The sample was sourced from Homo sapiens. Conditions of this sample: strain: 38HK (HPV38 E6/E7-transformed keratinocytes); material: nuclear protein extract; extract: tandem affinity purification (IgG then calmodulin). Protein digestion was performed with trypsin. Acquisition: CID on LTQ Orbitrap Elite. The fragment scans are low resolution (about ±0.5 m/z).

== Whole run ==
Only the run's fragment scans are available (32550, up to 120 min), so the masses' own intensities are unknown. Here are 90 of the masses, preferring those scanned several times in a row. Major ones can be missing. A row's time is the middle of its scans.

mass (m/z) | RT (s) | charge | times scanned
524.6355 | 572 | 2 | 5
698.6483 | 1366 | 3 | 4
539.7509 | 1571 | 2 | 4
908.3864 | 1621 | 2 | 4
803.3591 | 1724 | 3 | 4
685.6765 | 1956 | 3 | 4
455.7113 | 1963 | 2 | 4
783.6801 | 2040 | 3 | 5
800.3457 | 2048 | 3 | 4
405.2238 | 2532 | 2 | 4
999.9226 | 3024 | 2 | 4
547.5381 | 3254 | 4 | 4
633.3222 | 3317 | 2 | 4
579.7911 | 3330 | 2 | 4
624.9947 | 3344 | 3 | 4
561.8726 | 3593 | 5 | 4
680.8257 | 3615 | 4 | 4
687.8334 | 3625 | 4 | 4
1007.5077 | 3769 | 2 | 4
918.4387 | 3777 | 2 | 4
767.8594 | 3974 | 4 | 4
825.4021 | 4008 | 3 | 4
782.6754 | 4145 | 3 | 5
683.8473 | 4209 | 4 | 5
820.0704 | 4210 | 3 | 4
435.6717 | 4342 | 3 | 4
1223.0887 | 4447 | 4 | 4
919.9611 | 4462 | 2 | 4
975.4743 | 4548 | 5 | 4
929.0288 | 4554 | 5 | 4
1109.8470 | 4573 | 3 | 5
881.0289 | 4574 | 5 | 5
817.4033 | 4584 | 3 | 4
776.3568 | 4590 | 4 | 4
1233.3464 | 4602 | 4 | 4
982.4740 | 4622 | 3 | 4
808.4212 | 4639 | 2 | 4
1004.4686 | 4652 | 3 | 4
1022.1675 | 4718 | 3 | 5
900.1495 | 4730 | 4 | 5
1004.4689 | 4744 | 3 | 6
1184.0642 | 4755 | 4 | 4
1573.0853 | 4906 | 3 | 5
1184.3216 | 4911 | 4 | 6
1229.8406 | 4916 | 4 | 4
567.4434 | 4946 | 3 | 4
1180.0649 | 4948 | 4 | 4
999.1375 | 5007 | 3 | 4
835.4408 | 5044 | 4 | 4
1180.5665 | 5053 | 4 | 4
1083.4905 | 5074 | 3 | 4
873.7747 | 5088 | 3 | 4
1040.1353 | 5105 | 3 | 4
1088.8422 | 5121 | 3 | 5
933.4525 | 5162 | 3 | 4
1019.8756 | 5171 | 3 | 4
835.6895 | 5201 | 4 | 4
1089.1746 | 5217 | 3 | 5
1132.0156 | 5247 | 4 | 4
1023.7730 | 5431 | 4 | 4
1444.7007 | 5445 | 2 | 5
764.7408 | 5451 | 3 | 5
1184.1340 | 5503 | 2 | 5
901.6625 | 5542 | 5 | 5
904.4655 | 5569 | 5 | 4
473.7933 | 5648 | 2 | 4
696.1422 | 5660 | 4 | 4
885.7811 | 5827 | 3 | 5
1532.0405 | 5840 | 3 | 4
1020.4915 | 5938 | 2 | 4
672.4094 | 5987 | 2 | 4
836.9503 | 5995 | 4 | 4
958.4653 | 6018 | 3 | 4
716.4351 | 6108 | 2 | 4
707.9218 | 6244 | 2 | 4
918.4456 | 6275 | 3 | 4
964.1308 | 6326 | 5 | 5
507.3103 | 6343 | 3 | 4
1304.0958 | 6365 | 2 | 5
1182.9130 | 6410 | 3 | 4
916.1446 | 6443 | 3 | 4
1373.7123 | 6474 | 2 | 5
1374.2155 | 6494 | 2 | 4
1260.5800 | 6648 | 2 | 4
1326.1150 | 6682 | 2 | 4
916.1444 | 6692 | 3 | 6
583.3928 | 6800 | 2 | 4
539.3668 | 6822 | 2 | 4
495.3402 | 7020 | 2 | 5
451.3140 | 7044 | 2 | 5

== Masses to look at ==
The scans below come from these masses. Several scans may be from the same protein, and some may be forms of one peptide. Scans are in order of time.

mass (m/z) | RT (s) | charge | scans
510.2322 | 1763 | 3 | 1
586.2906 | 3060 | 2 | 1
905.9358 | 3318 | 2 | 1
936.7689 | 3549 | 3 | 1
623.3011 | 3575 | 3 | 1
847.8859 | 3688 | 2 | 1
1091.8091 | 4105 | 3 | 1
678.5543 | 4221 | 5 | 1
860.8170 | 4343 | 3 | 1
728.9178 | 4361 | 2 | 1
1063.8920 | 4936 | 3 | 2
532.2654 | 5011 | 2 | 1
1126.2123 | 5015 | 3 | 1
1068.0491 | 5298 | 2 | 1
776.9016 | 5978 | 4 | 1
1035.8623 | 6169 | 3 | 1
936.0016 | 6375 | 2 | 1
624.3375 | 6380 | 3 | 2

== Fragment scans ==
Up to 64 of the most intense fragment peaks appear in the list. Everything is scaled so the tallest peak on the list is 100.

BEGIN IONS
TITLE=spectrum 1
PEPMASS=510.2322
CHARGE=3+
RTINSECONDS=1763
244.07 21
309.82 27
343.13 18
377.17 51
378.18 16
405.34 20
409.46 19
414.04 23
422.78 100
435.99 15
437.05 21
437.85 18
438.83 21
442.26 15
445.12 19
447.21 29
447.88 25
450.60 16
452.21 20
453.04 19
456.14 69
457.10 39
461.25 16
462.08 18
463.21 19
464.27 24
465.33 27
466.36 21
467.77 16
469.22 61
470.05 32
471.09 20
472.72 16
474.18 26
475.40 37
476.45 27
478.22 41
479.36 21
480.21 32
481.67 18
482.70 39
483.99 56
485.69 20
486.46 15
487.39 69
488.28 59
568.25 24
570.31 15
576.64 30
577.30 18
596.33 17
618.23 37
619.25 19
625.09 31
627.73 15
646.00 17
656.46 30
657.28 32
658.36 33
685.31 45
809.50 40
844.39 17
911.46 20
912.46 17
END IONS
Annotated peaks: 377.17 [y3], 618.23 [y5], 309.82 [y5^2], 844.39 [y7], 422.78 [y7^2], 480.21 [y8^2], 657.28 [y11^2], 570.31 [b5], 685.31 [b6], 343.13 [b6^2], 911.46 [b8], 456.14 [b8^2], 576.64 [b10^2], 378.18 [y3 isotope], 619.25 [y5 isotope]
Putative peptide: TNGHC(cam)DPEIQTTR, almost certain
From: CTTNBP2 N-terminal-like protein (CTTNBP2NL, Q9P2B4)

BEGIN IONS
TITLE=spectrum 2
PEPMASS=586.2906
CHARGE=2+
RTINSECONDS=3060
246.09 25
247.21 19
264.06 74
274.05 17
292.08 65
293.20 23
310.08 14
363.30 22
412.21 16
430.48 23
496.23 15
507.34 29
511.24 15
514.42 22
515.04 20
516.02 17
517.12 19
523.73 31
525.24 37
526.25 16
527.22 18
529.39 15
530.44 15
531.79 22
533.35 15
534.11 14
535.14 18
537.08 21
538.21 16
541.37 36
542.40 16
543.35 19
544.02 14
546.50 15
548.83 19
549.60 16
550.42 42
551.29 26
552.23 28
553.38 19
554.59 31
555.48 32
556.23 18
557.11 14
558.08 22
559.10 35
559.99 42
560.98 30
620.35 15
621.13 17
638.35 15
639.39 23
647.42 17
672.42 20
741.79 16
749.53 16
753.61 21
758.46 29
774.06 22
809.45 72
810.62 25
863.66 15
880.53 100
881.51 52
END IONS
Annotated peaks: 310.08 [y2], 525.24 [y4], 638.35 [y5], 809.45 [y7], 880.53 [y8], 514.42 [y9^2], 292.08 [b2], 363.30 [b3], 647.42 [b6], 274.05 [b2-H2O], 264.06 [a2], 526.25 [y4 isotope], 810.62 [y7 isotope], 881.51 [y8 isotope]
Putative peptide: (cam)-SFAGNLNTYK, more likely than not
From: ATP-dependent 6-phosphofructokinase, platelet type (PFKP, Q01813), if the peptide is right

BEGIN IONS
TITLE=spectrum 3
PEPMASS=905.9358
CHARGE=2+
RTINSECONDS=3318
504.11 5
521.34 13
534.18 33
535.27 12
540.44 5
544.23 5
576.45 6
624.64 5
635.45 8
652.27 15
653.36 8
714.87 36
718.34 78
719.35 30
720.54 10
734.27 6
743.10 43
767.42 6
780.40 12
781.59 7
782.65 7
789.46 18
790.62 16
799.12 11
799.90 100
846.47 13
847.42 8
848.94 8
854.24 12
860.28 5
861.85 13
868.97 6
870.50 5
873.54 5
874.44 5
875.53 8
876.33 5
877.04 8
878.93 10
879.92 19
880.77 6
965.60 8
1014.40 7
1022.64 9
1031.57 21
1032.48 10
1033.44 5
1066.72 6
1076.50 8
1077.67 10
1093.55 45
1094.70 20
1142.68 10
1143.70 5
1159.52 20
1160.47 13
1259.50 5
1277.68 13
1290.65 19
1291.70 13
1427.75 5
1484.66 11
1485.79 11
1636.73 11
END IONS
Annotated peaks: 534.18 [y4], 718.34 [y6], 789.46 [y7], 846.47 [y8], 1031.57 [y10], 1159.52 [y11], 1290.65 [y12], 1427.75 [y13], 1484.66 [y14], 743.10 [y14^2], 848.94 [y16^2], 521.34 [b5], 652.27 [b6], 780.40 [b7], 965.60 [b9], 1022.64 [b10], 1093.55 [b11], 1277.68 [b13], 1636.73 [b16], 635.45 [b6-NH3], 1076.50 [b11-NH3], 1259.50 [b13-H2O], 535.27 [y4 isotope], 653.36 [b6 isotope], 719.35 [y6 isotope], 781.59 [b7 isotope], 847.42 [y8 isotope], 1032.48 [y10 isotope], 1094.70 [b11 isotope], 1160.47 [y11 isotope], 1291.70 [y12 isotope], 1485.79 [y14 isotope]
Putative peptide: NVLGHMQQGGAPSPFDR, almost certain
From: ATP-dependent 6-phosphofructokinase, platelet type (PFKP, Q01813)

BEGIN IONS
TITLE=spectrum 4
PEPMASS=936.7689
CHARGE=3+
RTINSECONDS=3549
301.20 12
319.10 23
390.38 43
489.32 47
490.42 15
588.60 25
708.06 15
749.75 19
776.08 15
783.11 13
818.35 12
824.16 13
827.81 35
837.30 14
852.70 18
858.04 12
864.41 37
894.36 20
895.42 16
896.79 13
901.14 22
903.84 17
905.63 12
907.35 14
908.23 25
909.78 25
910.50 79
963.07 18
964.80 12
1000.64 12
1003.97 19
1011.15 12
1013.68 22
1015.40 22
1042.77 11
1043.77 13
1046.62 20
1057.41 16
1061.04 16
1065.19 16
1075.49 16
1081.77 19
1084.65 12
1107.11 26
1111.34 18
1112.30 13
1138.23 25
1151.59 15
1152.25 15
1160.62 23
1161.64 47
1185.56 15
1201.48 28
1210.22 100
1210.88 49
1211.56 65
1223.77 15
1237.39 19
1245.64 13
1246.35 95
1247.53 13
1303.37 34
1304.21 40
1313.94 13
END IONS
Annotated peaks: 319.10 [y3], 390.38 [y4], 489.32 [y5], 588.60 [y6], 1107.11 [y22^2], 749.75 [b15^2], 1111.34 [b22^2], 1160.62 [b23^2], 1210.22 [b24^2], 1245.64 [b25^2], 1303.37 [b26^2], 301.20 [y3-H2O], 490.42 [y5 isotope]
Putative peptide: THSQAASLTTAEDLASSC(cam)SSNTVVAN(deam)GK, about even
From: CTTNBP2 N-terminal-like protein (CTTNBP2NL, Q9P2B4), if the peptide is right

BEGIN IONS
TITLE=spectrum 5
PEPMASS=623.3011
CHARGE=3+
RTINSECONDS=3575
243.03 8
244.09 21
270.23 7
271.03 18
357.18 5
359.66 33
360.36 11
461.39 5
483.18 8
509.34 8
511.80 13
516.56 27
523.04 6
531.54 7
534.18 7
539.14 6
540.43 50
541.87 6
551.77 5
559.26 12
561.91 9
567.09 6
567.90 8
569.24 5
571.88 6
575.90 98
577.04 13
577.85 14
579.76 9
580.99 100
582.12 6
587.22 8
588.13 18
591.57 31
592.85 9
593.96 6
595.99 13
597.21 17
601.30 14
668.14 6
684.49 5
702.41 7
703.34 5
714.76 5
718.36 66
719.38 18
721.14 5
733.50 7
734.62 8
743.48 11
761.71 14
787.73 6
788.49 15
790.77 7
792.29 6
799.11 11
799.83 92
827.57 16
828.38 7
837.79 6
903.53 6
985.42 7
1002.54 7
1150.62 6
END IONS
Compared with scan 3, the neutral mass is about 57.02 Da heavier. Recurring here: that scan's y4 and y6. Shifted by that mass: scan 3's b11 to 1150.62, y8 to 903.53 (y9 here).
Annotated peaks: 534.18 [y4], 718.36 [y6], 359.66 [y6^2], 903.53 [y9], 516.56 [y10^2], 799.83 [y15^2], 271.03 [b2], 483.18 [b8^2], 511.80 [b9^2], 540.43 [b10^2], 1150.62 [b11], 575.90 [b11^2], 243.03 [a2], 719.38 [y6 isotope]
Putative peptide: (cam)-NVLGHMQQGGAPSPFDR, about even; else NVLGH(cam)MQQGGAPSPFDR, less likely
From: ATP-dependent 6-phosphofructokinase, platelet type (PFKP, Q01813), if the peptide is right

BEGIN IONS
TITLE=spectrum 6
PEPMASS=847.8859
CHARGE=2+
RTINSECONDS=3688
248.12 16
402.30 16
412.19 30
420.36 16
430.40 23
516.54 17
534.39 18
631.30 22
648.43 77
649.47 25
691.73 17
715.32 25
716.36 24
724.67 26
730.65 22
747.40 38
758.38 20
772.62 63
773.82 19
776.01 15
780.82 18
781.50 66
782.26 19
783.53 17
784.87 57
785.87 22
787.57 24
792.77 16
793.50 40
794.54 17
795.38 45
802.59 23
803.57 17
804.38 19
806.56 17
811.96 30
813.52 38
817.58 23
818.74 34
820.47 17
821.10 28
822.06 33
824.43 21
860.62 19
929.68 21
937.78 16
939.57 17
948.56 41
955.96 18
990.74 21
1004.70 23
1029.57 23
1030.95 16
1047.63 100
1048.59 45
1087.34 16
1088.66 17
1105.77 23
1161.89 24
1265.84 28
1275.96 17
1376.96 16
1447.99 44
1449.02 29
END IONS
Annotated peaks: -
Putative peptide: unknown

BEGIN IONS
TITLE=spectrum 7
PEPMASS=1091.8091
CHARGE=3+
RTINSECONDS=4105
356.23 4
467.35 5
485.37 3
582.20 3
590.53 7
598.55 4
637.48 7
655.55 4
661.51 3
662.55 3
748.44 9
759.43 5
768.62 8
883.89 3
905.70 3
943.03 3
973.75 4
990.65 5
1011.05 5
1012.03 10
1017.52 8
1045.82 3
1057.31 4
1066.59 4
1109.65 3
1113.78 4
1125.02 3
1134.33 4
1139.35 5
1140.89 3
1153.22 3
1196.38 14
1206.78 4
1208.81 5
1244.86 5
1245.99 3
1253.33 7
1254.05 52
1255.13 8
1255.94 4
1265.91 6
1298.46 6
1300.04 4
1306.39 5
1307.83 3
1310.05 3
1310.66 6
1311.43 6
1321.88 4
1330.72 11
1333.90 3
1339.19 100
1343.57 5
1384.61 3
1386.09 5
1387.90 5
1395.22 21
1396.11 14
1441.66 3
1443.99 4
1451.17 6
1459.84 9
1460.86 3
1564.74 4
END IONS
Annotated peaks: 590.53 [y5], 748.44 [y7], 990.65 [y9], 1206.78 [y11], 1321.88 [y12], 1139.35 [y20^2], 1196.38 [y21^2], 1395.22 [y25^2], 1459.84 [y26^2], 356.23 [b3], 485.37 [b4], 598.55 [b5], 655.55 [b6], 768.62 [b7], 467.35 [b4-H2O], 637.48 [b6-H2O], 1109.65 [b10-NH3]
Putative peptide: ELLELGIDNEDSEHENDDDTNQSATLNDK, almost certain
From: E3 ubiquitin-protein ligase UBR5 (UBR5, O95071)

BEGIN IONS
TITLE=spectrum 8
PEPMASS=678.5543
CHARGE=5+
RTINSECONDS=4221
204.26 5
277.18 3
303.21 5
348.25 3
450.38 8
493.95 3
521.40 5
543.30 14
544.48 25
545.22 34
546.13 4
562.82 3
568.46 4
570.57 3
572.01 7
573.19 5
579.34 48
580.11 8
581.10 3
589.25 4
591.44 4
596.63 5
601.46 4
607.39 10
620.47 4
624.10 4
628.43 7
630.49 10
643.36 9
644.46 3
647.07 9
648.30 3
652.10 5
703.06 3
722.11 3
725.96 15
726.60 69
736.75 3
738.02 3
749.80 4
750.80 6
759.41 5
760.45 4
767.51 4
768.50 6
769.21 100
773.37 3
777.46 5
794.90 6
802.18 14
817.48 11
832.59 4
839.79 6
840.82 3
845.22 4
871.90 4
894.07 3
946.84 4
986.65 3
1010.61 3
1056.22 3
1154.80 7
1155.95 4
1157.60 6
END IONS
Annotated peaks: 725.96 [y22^3], 769.21 [y24^3], 802.18 [y25^3], 589.25 [b5], 759.41 [b7], 986.65 [b9], 543.30 [b10^2], 607.39 [b12^2], 643.36 [b6-NH3], 644.46 [b6-NH3 isotope]
Putative peptide: TNC(cam)NVAVINVGAPAAGMNAAVRSAVRVGIADGHR, highly likely
From: ATP-dependent 6-phosphofructokinase, platelet type (PFKP, Q01813)

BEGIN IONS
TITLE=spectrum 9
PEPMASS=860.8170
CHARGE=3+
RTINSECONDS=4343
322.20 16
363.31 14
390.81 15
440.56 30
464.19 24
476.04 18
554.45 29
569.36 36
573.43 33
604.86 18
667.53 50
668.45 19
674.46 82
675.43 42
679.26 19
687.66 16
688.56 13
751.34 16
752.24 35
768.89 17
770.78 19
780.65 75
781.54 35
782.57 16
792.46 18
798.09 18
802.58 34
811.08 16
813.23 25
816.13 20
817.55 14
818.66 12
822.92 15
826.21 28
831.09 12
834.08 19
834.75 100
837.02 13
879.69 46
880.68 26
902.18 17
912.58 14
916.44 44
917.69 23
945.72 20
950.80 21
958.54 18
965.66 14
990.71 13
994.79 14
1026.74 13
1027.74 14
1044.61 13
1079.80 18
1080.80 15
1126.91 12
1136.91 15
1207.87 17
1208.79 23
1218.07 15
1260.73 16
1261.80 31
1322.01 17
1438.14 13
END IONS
Annotated peaks: 363.31 [y3], 464.19 [y4], 674.46 [y6], 802.58 [y7], 916.44 [y8], 1044.61 [y9], 573.43 [y10^2], 1260.73 [y11], 687.66 [y12^2], 816.13 [y15^2], 554.45 [b4], 667.53 [b5], 780.65 [b6], 390.81 [b6^2], 879.69 [b7], 440.56 [b7^2], 950.80 [b8], 476.04 [b8^2], 1079.80 [b9], 1136.91 [b10], 1207.87 [b11], 1218.07 [b22^2], 1208.79 [b22-H2O^2], 668.45 [b5 isotope], 675.43 [y6 isotope], 781.54 [b6 isotope], 880.68 [b7 isotope], 1080.80 [b9 isotope]
Putative peptide: (cam)-RLNIIIVAEGAIDTQNKPITSEK, about even
From: ATP-dependent 6-phosphofructokinase, platelet type (PFKP, Q01813), if the peptide is right

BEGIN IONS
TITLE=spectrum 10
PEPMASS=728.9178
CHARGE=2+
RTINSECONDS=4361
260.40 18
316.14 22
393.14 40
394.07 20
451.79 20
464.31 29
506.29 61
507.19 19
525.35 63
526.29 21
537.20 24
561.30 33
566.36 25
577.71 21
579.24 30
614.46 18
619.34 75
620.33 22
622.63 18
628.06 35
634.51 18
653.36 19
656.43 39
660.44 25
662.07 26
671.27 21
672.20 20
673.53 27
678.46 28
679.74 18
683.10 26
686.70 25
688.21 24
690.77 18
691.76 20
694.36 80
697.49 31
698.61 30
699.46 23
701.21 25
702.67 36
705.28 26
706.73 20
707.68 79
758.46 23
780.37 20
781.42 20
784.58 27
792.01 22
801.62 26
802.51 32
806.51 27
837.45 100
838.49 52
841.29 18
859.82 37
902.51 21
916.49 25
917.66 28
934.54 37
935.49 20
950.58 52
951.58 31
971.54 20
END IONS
Annotated peaks: -
Putative peptide: no confident match

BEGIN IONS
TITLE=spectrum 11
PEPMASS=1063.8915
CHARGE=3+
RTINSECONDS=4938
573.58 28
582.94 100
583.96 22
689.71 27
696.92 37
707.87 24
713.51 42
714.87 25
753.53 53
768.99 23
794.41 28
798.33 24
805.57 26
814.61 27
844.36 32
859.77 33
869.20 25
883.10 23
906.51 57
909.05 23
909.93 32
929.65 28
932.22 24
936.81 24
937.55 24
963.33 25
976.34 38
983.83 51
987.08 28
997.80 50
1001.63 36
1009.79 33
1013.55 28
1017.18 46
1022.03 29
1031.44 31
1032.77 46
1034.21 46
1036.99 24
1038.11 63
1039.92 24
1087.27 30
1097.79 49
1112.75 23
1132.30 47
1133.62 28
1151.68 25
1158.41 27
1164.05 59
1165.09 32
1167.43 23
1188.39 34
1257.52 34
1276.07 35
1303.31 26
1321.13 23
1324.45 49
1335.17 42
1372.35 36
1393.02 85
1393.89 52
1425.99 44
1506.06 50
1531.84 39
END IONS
Annotated peaks: 805.57 [y7], 906.51 [y8], 1164.05 [y11], 1393.02 [y14], 1506.06 [y15], 883.10 [y17^2], 1132.30 [y22^2], 1097.79 [b10], 1425.99 [b13], 713.51 [b13^2], 1257.52 [b25^2], 753.53 [y15^2 or b7-H2O], 1165.09 [y11 isotope], 1393.89 [y14 isotope]
Putative peptide: AAC(cam)NLLQRGITNLC(cam)VIGGDGSLTGANLFRK, highly likely
From: ATP-dependent 6-phosphofructokinase, platelet type (PFKP, Q01813)

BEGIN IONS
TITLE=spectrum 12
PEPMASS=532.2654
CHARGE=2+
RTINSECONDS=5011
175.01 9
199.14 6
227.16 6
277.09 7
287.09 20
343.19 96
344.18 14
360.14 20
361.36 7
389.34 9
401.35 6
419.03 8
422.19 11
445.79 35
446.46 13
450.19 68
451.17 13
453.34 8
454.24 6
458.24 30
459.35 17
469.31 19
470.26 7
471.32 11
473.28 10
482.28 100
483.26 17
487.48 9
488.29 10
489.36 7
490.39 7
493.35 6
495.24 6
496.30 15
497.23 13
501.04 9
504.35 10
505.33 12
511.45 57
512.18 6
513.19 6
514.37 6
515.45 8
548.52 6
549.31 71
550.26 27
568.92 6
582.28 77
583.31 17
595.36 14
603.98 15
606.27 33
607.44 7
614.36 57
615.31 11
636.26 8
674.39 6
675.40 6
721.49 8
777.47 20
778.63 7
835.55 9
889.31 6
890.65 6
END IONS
Annotated peaks: 175.01 [y1], 343.19 [y3], 458.24 [y4], 614.36 [y6], 777.47 [y7], 389.34 [y7^2], 445.79 [y8^2], 287.09 [b2], 450.19 [b3], 549.31 [b4], 606.27 [b5], 889.31 [b8], 422.19 [a3], 451.17 [b3 isotope], 550.26 [b4 isotope], 607.44 [b5 isotope], 615.31 [y6 isotope], 778.63 [y7 isotope]
Putative peptide: (ac)-MLYVGDPAR, almost certain
From: Isoform dN-Alpha of Tumor protein p73 (TP73, O15350-8)

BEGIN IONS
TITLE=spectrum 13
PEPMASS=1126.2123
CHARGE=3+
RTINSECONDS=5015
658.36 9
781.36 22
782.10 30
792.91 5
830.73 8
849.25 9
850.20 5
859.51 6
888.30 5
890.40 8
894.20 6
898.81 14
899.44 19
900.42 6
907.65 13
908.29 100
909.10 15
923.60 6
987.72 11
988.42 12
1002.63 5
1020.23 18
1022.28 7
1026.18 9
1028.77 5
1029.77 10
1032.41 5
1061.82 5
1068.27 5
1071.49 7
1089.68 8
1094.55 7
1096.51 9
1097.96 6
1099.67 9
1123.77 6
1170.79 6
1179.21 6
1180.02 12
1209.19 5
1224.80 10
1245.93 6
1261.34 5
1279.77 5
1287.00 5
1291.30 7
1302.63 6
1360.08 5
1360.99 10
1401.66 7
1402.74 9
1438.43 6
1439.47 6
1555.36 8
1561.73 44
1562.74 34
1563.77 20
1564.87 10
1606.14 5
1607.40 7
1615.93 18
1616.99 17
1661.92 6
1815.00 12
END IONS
Annotated peaks: 1561.73 [y13], 781.36 [y13^2], 988.42 [y17^2], 1360.08 [y24^2], 658.36 [b6], 1302.63 [b12], 1401.66 [b13], 908.29 [b17^2], 1180.02 [b22^2], 1615.93 [b29^2], 899.44 [b17-H2O^2], 1562.74 [y13 isotope]
Putative peptide: RLSATEPSDEDTVSLN(deam)VPMSNIMEEEQIIK, less likely; else RLSATEPSDEDTVSLNVPMSNIMEEEQ(deam)IIK, less likely; else RLSATEPSDEDTVSLNVPMSN(deam)IMEEEQIIK, less likely
From: Leucine-rich repeat and calponin homology domain-containing protein 1 (LRCH1, Q9Y2L9), if the peptide is right

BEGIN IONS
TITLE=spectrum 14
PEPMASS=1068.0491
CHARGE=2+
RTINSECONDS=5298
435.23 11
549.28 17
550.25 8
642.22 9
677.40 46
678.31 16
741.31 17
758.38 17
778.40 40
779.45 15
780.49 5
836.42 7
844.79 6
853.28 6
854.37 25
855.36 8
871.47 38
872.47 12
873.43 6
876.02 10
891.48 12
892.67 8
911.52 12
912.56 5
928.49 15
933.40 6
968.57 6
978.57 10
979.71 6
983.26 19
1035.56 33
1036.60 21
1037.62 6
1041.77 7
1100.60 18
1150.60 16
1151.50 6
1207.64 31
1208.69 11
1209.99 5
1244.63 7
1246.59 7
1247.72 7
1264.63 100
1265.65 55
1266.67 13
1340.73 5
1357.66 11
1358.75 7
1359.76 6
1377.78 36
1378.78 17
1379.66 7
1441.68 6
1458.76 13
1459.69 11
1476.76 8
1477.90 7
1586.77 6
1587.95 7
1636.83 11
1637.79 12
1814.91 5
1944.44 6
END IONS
Annotated peaks: 435.23 [y3], 549.28 [y4], 677.40 [y6], 778.40 [y7], 891.48 [y8], 978.57 [y9], 1035.56 [y10], 1150.60 [y11], 1207.64 [y12], 1264.63 [y13], 1377.78 [y14], 1476.76 [y15], 1636.83 [y16], 983.26 [y19^2], 758.38 [b7], 871.47 [b8], 928.49 [b9], 1100.60 [b11], 1244.63 [b13], 1357.66 [b14], 1458.76 [b15], 1586.77 [b17], 1246.59 [y13-H2O], 1247.72 [y13-NH3], 642.22 [b6-NH3], 741.31 [b7-NH3], 854.37 [b8-NH3], 911.52 [b9-NH3], 968.57 [b10-NH3], 1340.73 [b14-NH3], 1441.68 [b15-NH3], 550.25 [y4 isotope], 678.31 [y6 isotope], 779.45 [y7 isotope], 855.36 [b8-NH3 isotope], 872.47 [b8 isotope], 892.67 [y8 isotope], 912.56 [b9-NH3 isotope], 979.71 [y9 isotope], 1036.60 [y10 isotope], 1151.50 [y11 isotope], 1208.69 [y12 isotope], 1265.65 [y13 isotope], 1358.75 [b14 isotope], 1378.78 [y14 isotope], 1459.69 [b15 isotope], 1477.90 [y15 isotope], 1587.95 [b17 isotope], 1637.79 [y16 isotope]
Putative peptide: GITNLC(cam)VIGGDGSLTGANLFR, about even; else GITNLC(cam)VIGGDGSLTGANIFR, about even
From: ATP-dependent 6-phosphofructokinase, platelet type (PFKP, Q01813) (or a close relative)

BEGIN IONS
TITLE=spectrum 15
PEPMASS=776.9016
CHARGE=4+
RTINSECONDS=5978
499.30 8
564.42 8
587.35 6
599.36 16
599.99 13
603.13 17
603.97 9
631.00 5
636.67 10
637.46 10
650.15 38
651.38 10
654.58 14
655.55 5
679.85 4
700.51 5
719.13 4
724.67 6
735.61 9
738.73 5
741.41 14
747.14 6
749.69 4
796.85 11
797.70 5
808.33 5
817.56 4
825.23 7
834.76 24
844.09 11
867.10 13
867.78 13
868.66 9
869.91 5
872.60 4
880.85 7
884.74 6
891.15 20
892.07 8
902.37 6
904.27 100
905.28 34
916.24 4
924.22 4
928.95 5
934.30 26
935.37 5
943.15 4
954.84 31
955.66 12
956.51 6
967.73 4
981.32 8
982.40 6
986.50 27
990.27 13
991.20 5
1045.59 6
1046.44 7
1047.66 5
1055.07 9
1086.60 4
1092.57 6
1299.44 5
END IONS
Annotated peaks: 904.27 [y17^2], 603.13 [y17^3], 954.84 [y18^2], 636.67 [y18^3], 990.27 [y19^2], 741.41 [y21^3], 587.35 [b6], 700.51 [b7], 599.36 [b12^2], 650.15 [b13^2]
Putative peptide: MGVEAVIALLEATPDTPAC(cam)VVSLNGNHAVR, highly likely
From: ATP-dependent 6-phosphofructokinase, platelet type (PFKP, Q01813)

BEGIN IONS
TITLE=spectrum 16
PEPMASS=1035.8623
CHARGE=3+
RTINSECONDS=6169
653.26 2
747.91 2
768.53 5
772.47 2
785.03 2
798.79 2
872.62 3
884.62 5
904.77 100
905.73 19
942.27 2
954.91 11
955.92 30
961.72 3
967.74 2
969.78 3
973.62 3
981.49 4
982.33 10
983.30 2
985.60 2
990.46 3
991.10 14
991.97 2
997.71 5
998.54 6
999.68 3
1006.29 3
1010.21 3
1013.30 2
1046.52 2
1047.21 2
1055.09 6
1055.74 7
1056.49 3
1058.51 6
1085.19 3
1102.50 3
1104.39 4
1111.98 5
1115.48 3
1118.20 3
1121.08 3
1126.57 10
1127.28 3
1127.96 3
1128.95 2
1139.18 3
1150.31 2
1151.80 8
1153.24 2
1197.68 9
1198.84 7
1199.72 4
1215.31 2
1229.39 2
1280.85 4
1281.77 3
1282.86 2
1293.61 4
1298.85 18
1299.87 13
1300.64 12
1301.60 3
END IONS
Annotated peaks: 768.53 [y7], 904.77 [y17^2], 954.91 [y18^2], 1055.09 [y20^2], 884.62 [b9], 997.71 [b10], 1197.68 [b12], 1298.85 [b13], 1280.85 [b13-H2O], 1198.84 [b12 isotope], 1281.77 [b13-H2O isotope], 1299.87 [b13 isotope]
Putative peptide: MGVEAVIALLEATPDTPAC(cam)VVSLN(deam)GNHAVR, highly likely
From: ATP-dependent 6-phosphofructokinase, platelet type (PFKP, Q01813)

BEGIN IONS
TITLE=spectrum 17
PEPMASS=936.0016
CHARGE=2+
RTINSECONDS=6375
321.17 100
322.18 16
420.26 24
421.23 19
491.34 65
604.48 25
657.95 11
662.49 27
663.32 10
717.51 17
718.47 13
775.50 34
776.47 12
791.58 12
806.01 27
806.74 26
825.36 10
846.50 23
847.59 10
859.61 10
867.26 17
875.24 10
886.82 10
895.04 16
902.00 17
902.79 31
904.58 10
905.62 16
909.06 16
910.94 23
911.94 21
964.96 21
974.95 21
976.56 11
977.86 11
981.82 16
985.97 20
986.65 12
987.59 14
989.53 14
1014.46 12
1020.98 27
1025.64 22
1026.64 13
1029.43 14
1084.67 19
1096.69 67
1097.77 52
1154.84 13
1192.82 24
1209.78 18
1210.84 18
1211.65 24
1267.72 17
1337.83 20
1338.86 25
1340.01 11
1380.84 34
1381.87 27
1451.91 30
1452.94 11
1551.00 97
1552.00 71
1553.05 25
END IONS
Annotated peaks: 321.17 [y3], 420.26 [y4], 491.34 [y5], 604.48 [y6], 717.51 [y7], 846.50 [y8], 1096.69 [y10], 1209.78 [y11], 1337.83 [y13], 806.01 [y15^2], 662.49 [b6], 775.50 [b7], 1025.64 [b9], 1267.72 [b11], 1380.84 [b12], 1451.91 [b13], 1551.00 [b14], 663.32 [b6 isotope], 776.47 [b7 isotope], 847.59 [y8 isotope], 1026.64 [b9 isotope], 1097.77 [y10 isotope], 1381.87 [b12 isotope], 1452.94 [b13 isotope], 1552.00 [b14 isotope]
Putative peptide: FIC(cam)IGALYSELLAVSSK, almost certain
From: E3 ubiquitin-protein ligase UBR5 (UBR5, O95071)

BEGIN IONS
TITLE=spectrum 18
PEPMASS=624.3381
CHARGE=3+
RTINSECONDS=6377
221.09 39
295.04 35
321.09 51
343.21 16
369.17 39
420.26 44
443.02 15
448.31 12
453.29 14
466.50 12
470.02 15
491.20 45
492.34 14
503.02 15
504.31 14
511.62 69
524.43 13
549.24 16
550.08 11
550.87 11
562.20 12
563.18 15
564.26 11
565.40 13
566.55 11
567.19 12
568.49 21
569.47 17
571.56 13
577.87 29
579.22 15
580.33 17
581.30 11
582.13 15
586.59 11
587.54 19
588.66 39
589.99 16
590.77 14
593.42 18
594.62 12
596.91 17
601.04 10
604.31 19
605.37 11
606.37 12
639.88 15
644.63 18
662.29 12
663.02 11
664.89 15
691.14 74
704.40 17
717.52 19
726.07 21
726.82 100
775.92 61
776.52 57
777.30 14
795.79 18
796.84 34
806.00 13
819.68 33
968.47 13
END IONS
Same neutral mass as scan 17, in a different charge state and at about the same time. The peaks in common include scan 17's b6, y3, y4, y5, y6 and y15^2.
Annotated peaks: 321.09 [y3], 420.26 [y4], 491.20 [y5], 604.31 [y6], 549.24 [y10^2], 726.07 [y14^2], 806.00 [y15^2], 662.29 [b6], 577.87 [b10^2], 691.14 [b12^2], 726.82 [b13^2], 775.92 [b14^2], 819.68 [b15^2], 504.31 [b9-H2O^2], 492.34 [y5 isotope]
Putative peptide: FIC(cam)IGALYSELLAVSSK, almost certain
From: E3 ubiquitin-protein ligase UBR5 (UBR5, O95071)

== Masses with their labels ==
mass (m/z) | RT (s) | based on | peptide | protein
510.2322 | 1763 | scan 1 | TNGHC(cam)DPEIQTTR | CTTNBP2NL
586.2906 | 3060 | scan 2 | (cam)-SFAGNLNTYK (uncertain) | PFKP, if the peptide is right
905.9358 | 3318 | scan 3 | NVLGHMQQGGAPSPFDR | PFKP
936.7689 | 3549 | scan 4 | THSQAASLTTAEDLASSC(cam)SSNTVVAN(deam)GK (only a guess) | CTTNBP2NL, if the peptide is right
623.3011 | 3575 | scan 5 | (cam)-NVLGHMQQGGAPSPFDR (uncertain) | PFKP, if the peptide is right
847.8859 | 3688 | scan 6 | unlabelled | -
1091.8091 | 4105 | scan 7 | ELLELGIDNEDSEHENDDDTNQSATLNDK | UBR5
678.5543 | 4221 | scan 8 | TNC(cam)NVAVINVGAPAAGMNAAVRSAVRVGIADGHR | PFKP
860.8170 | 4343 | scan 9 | (cam)-RLNIIIVAEGAIDTQNKPITSEK (uncertain) | PFKP, if the peptide is right
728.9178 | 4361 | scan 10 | unlabelled | -
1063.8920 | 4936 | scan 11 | AAC(cam)NLLQRGITNLC(cam)VIGGDGSLTGANLFRK | PFKP
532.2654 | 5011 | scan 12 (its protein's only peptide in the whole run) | (ac)-MLYVGDPAR | TP73 (rests on one peptide)
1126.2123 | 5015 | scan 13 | RLSATEPSDEDTVSLN(deam)VPMSNIMEEEQIIK (only a guess) | LRCH1, if the peptide is right
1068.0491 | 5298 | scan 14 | GITNLC(cam)VIGGDGSLTGANLFR (I or L uncertain) | PFKP (or a close relative)
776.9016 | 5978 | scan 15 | MGVEAVIALLEATPDTPAC(cam)VVSLNGNHAVR | PFKP
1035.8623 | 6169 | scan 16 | MGVEAVIALLEATPDTPAC(cam)VVSLN(deam)GNHAVR | PFKP
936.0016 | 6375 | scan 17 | FIC(cam)IGALYSELLAVSSK | UBR5
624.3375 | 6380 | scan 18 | FIC(cam)IGALYSELLAVSSK | UBR5

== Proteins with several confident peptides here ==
- Scans 3, 8, 11, 14, 15 and 16: 5 peptides of ATP-dependent 6-phosphofructokinase, platelet type (PFKP, Q01813). These scans cover residues 110-139, 325-354, 409-442 and 667-683 of its 784 residues. 1 of the peptides could also come from a close relative. Scans 2, 5 and 9 may belong here too.
- Scans 7, 17 and 18: 2 peptides of E3 ubiquitin-protein ligase UBR5 (UBR5, O95071). These scans cover residues 371-387 and 1979-2007 of its 2799 residues.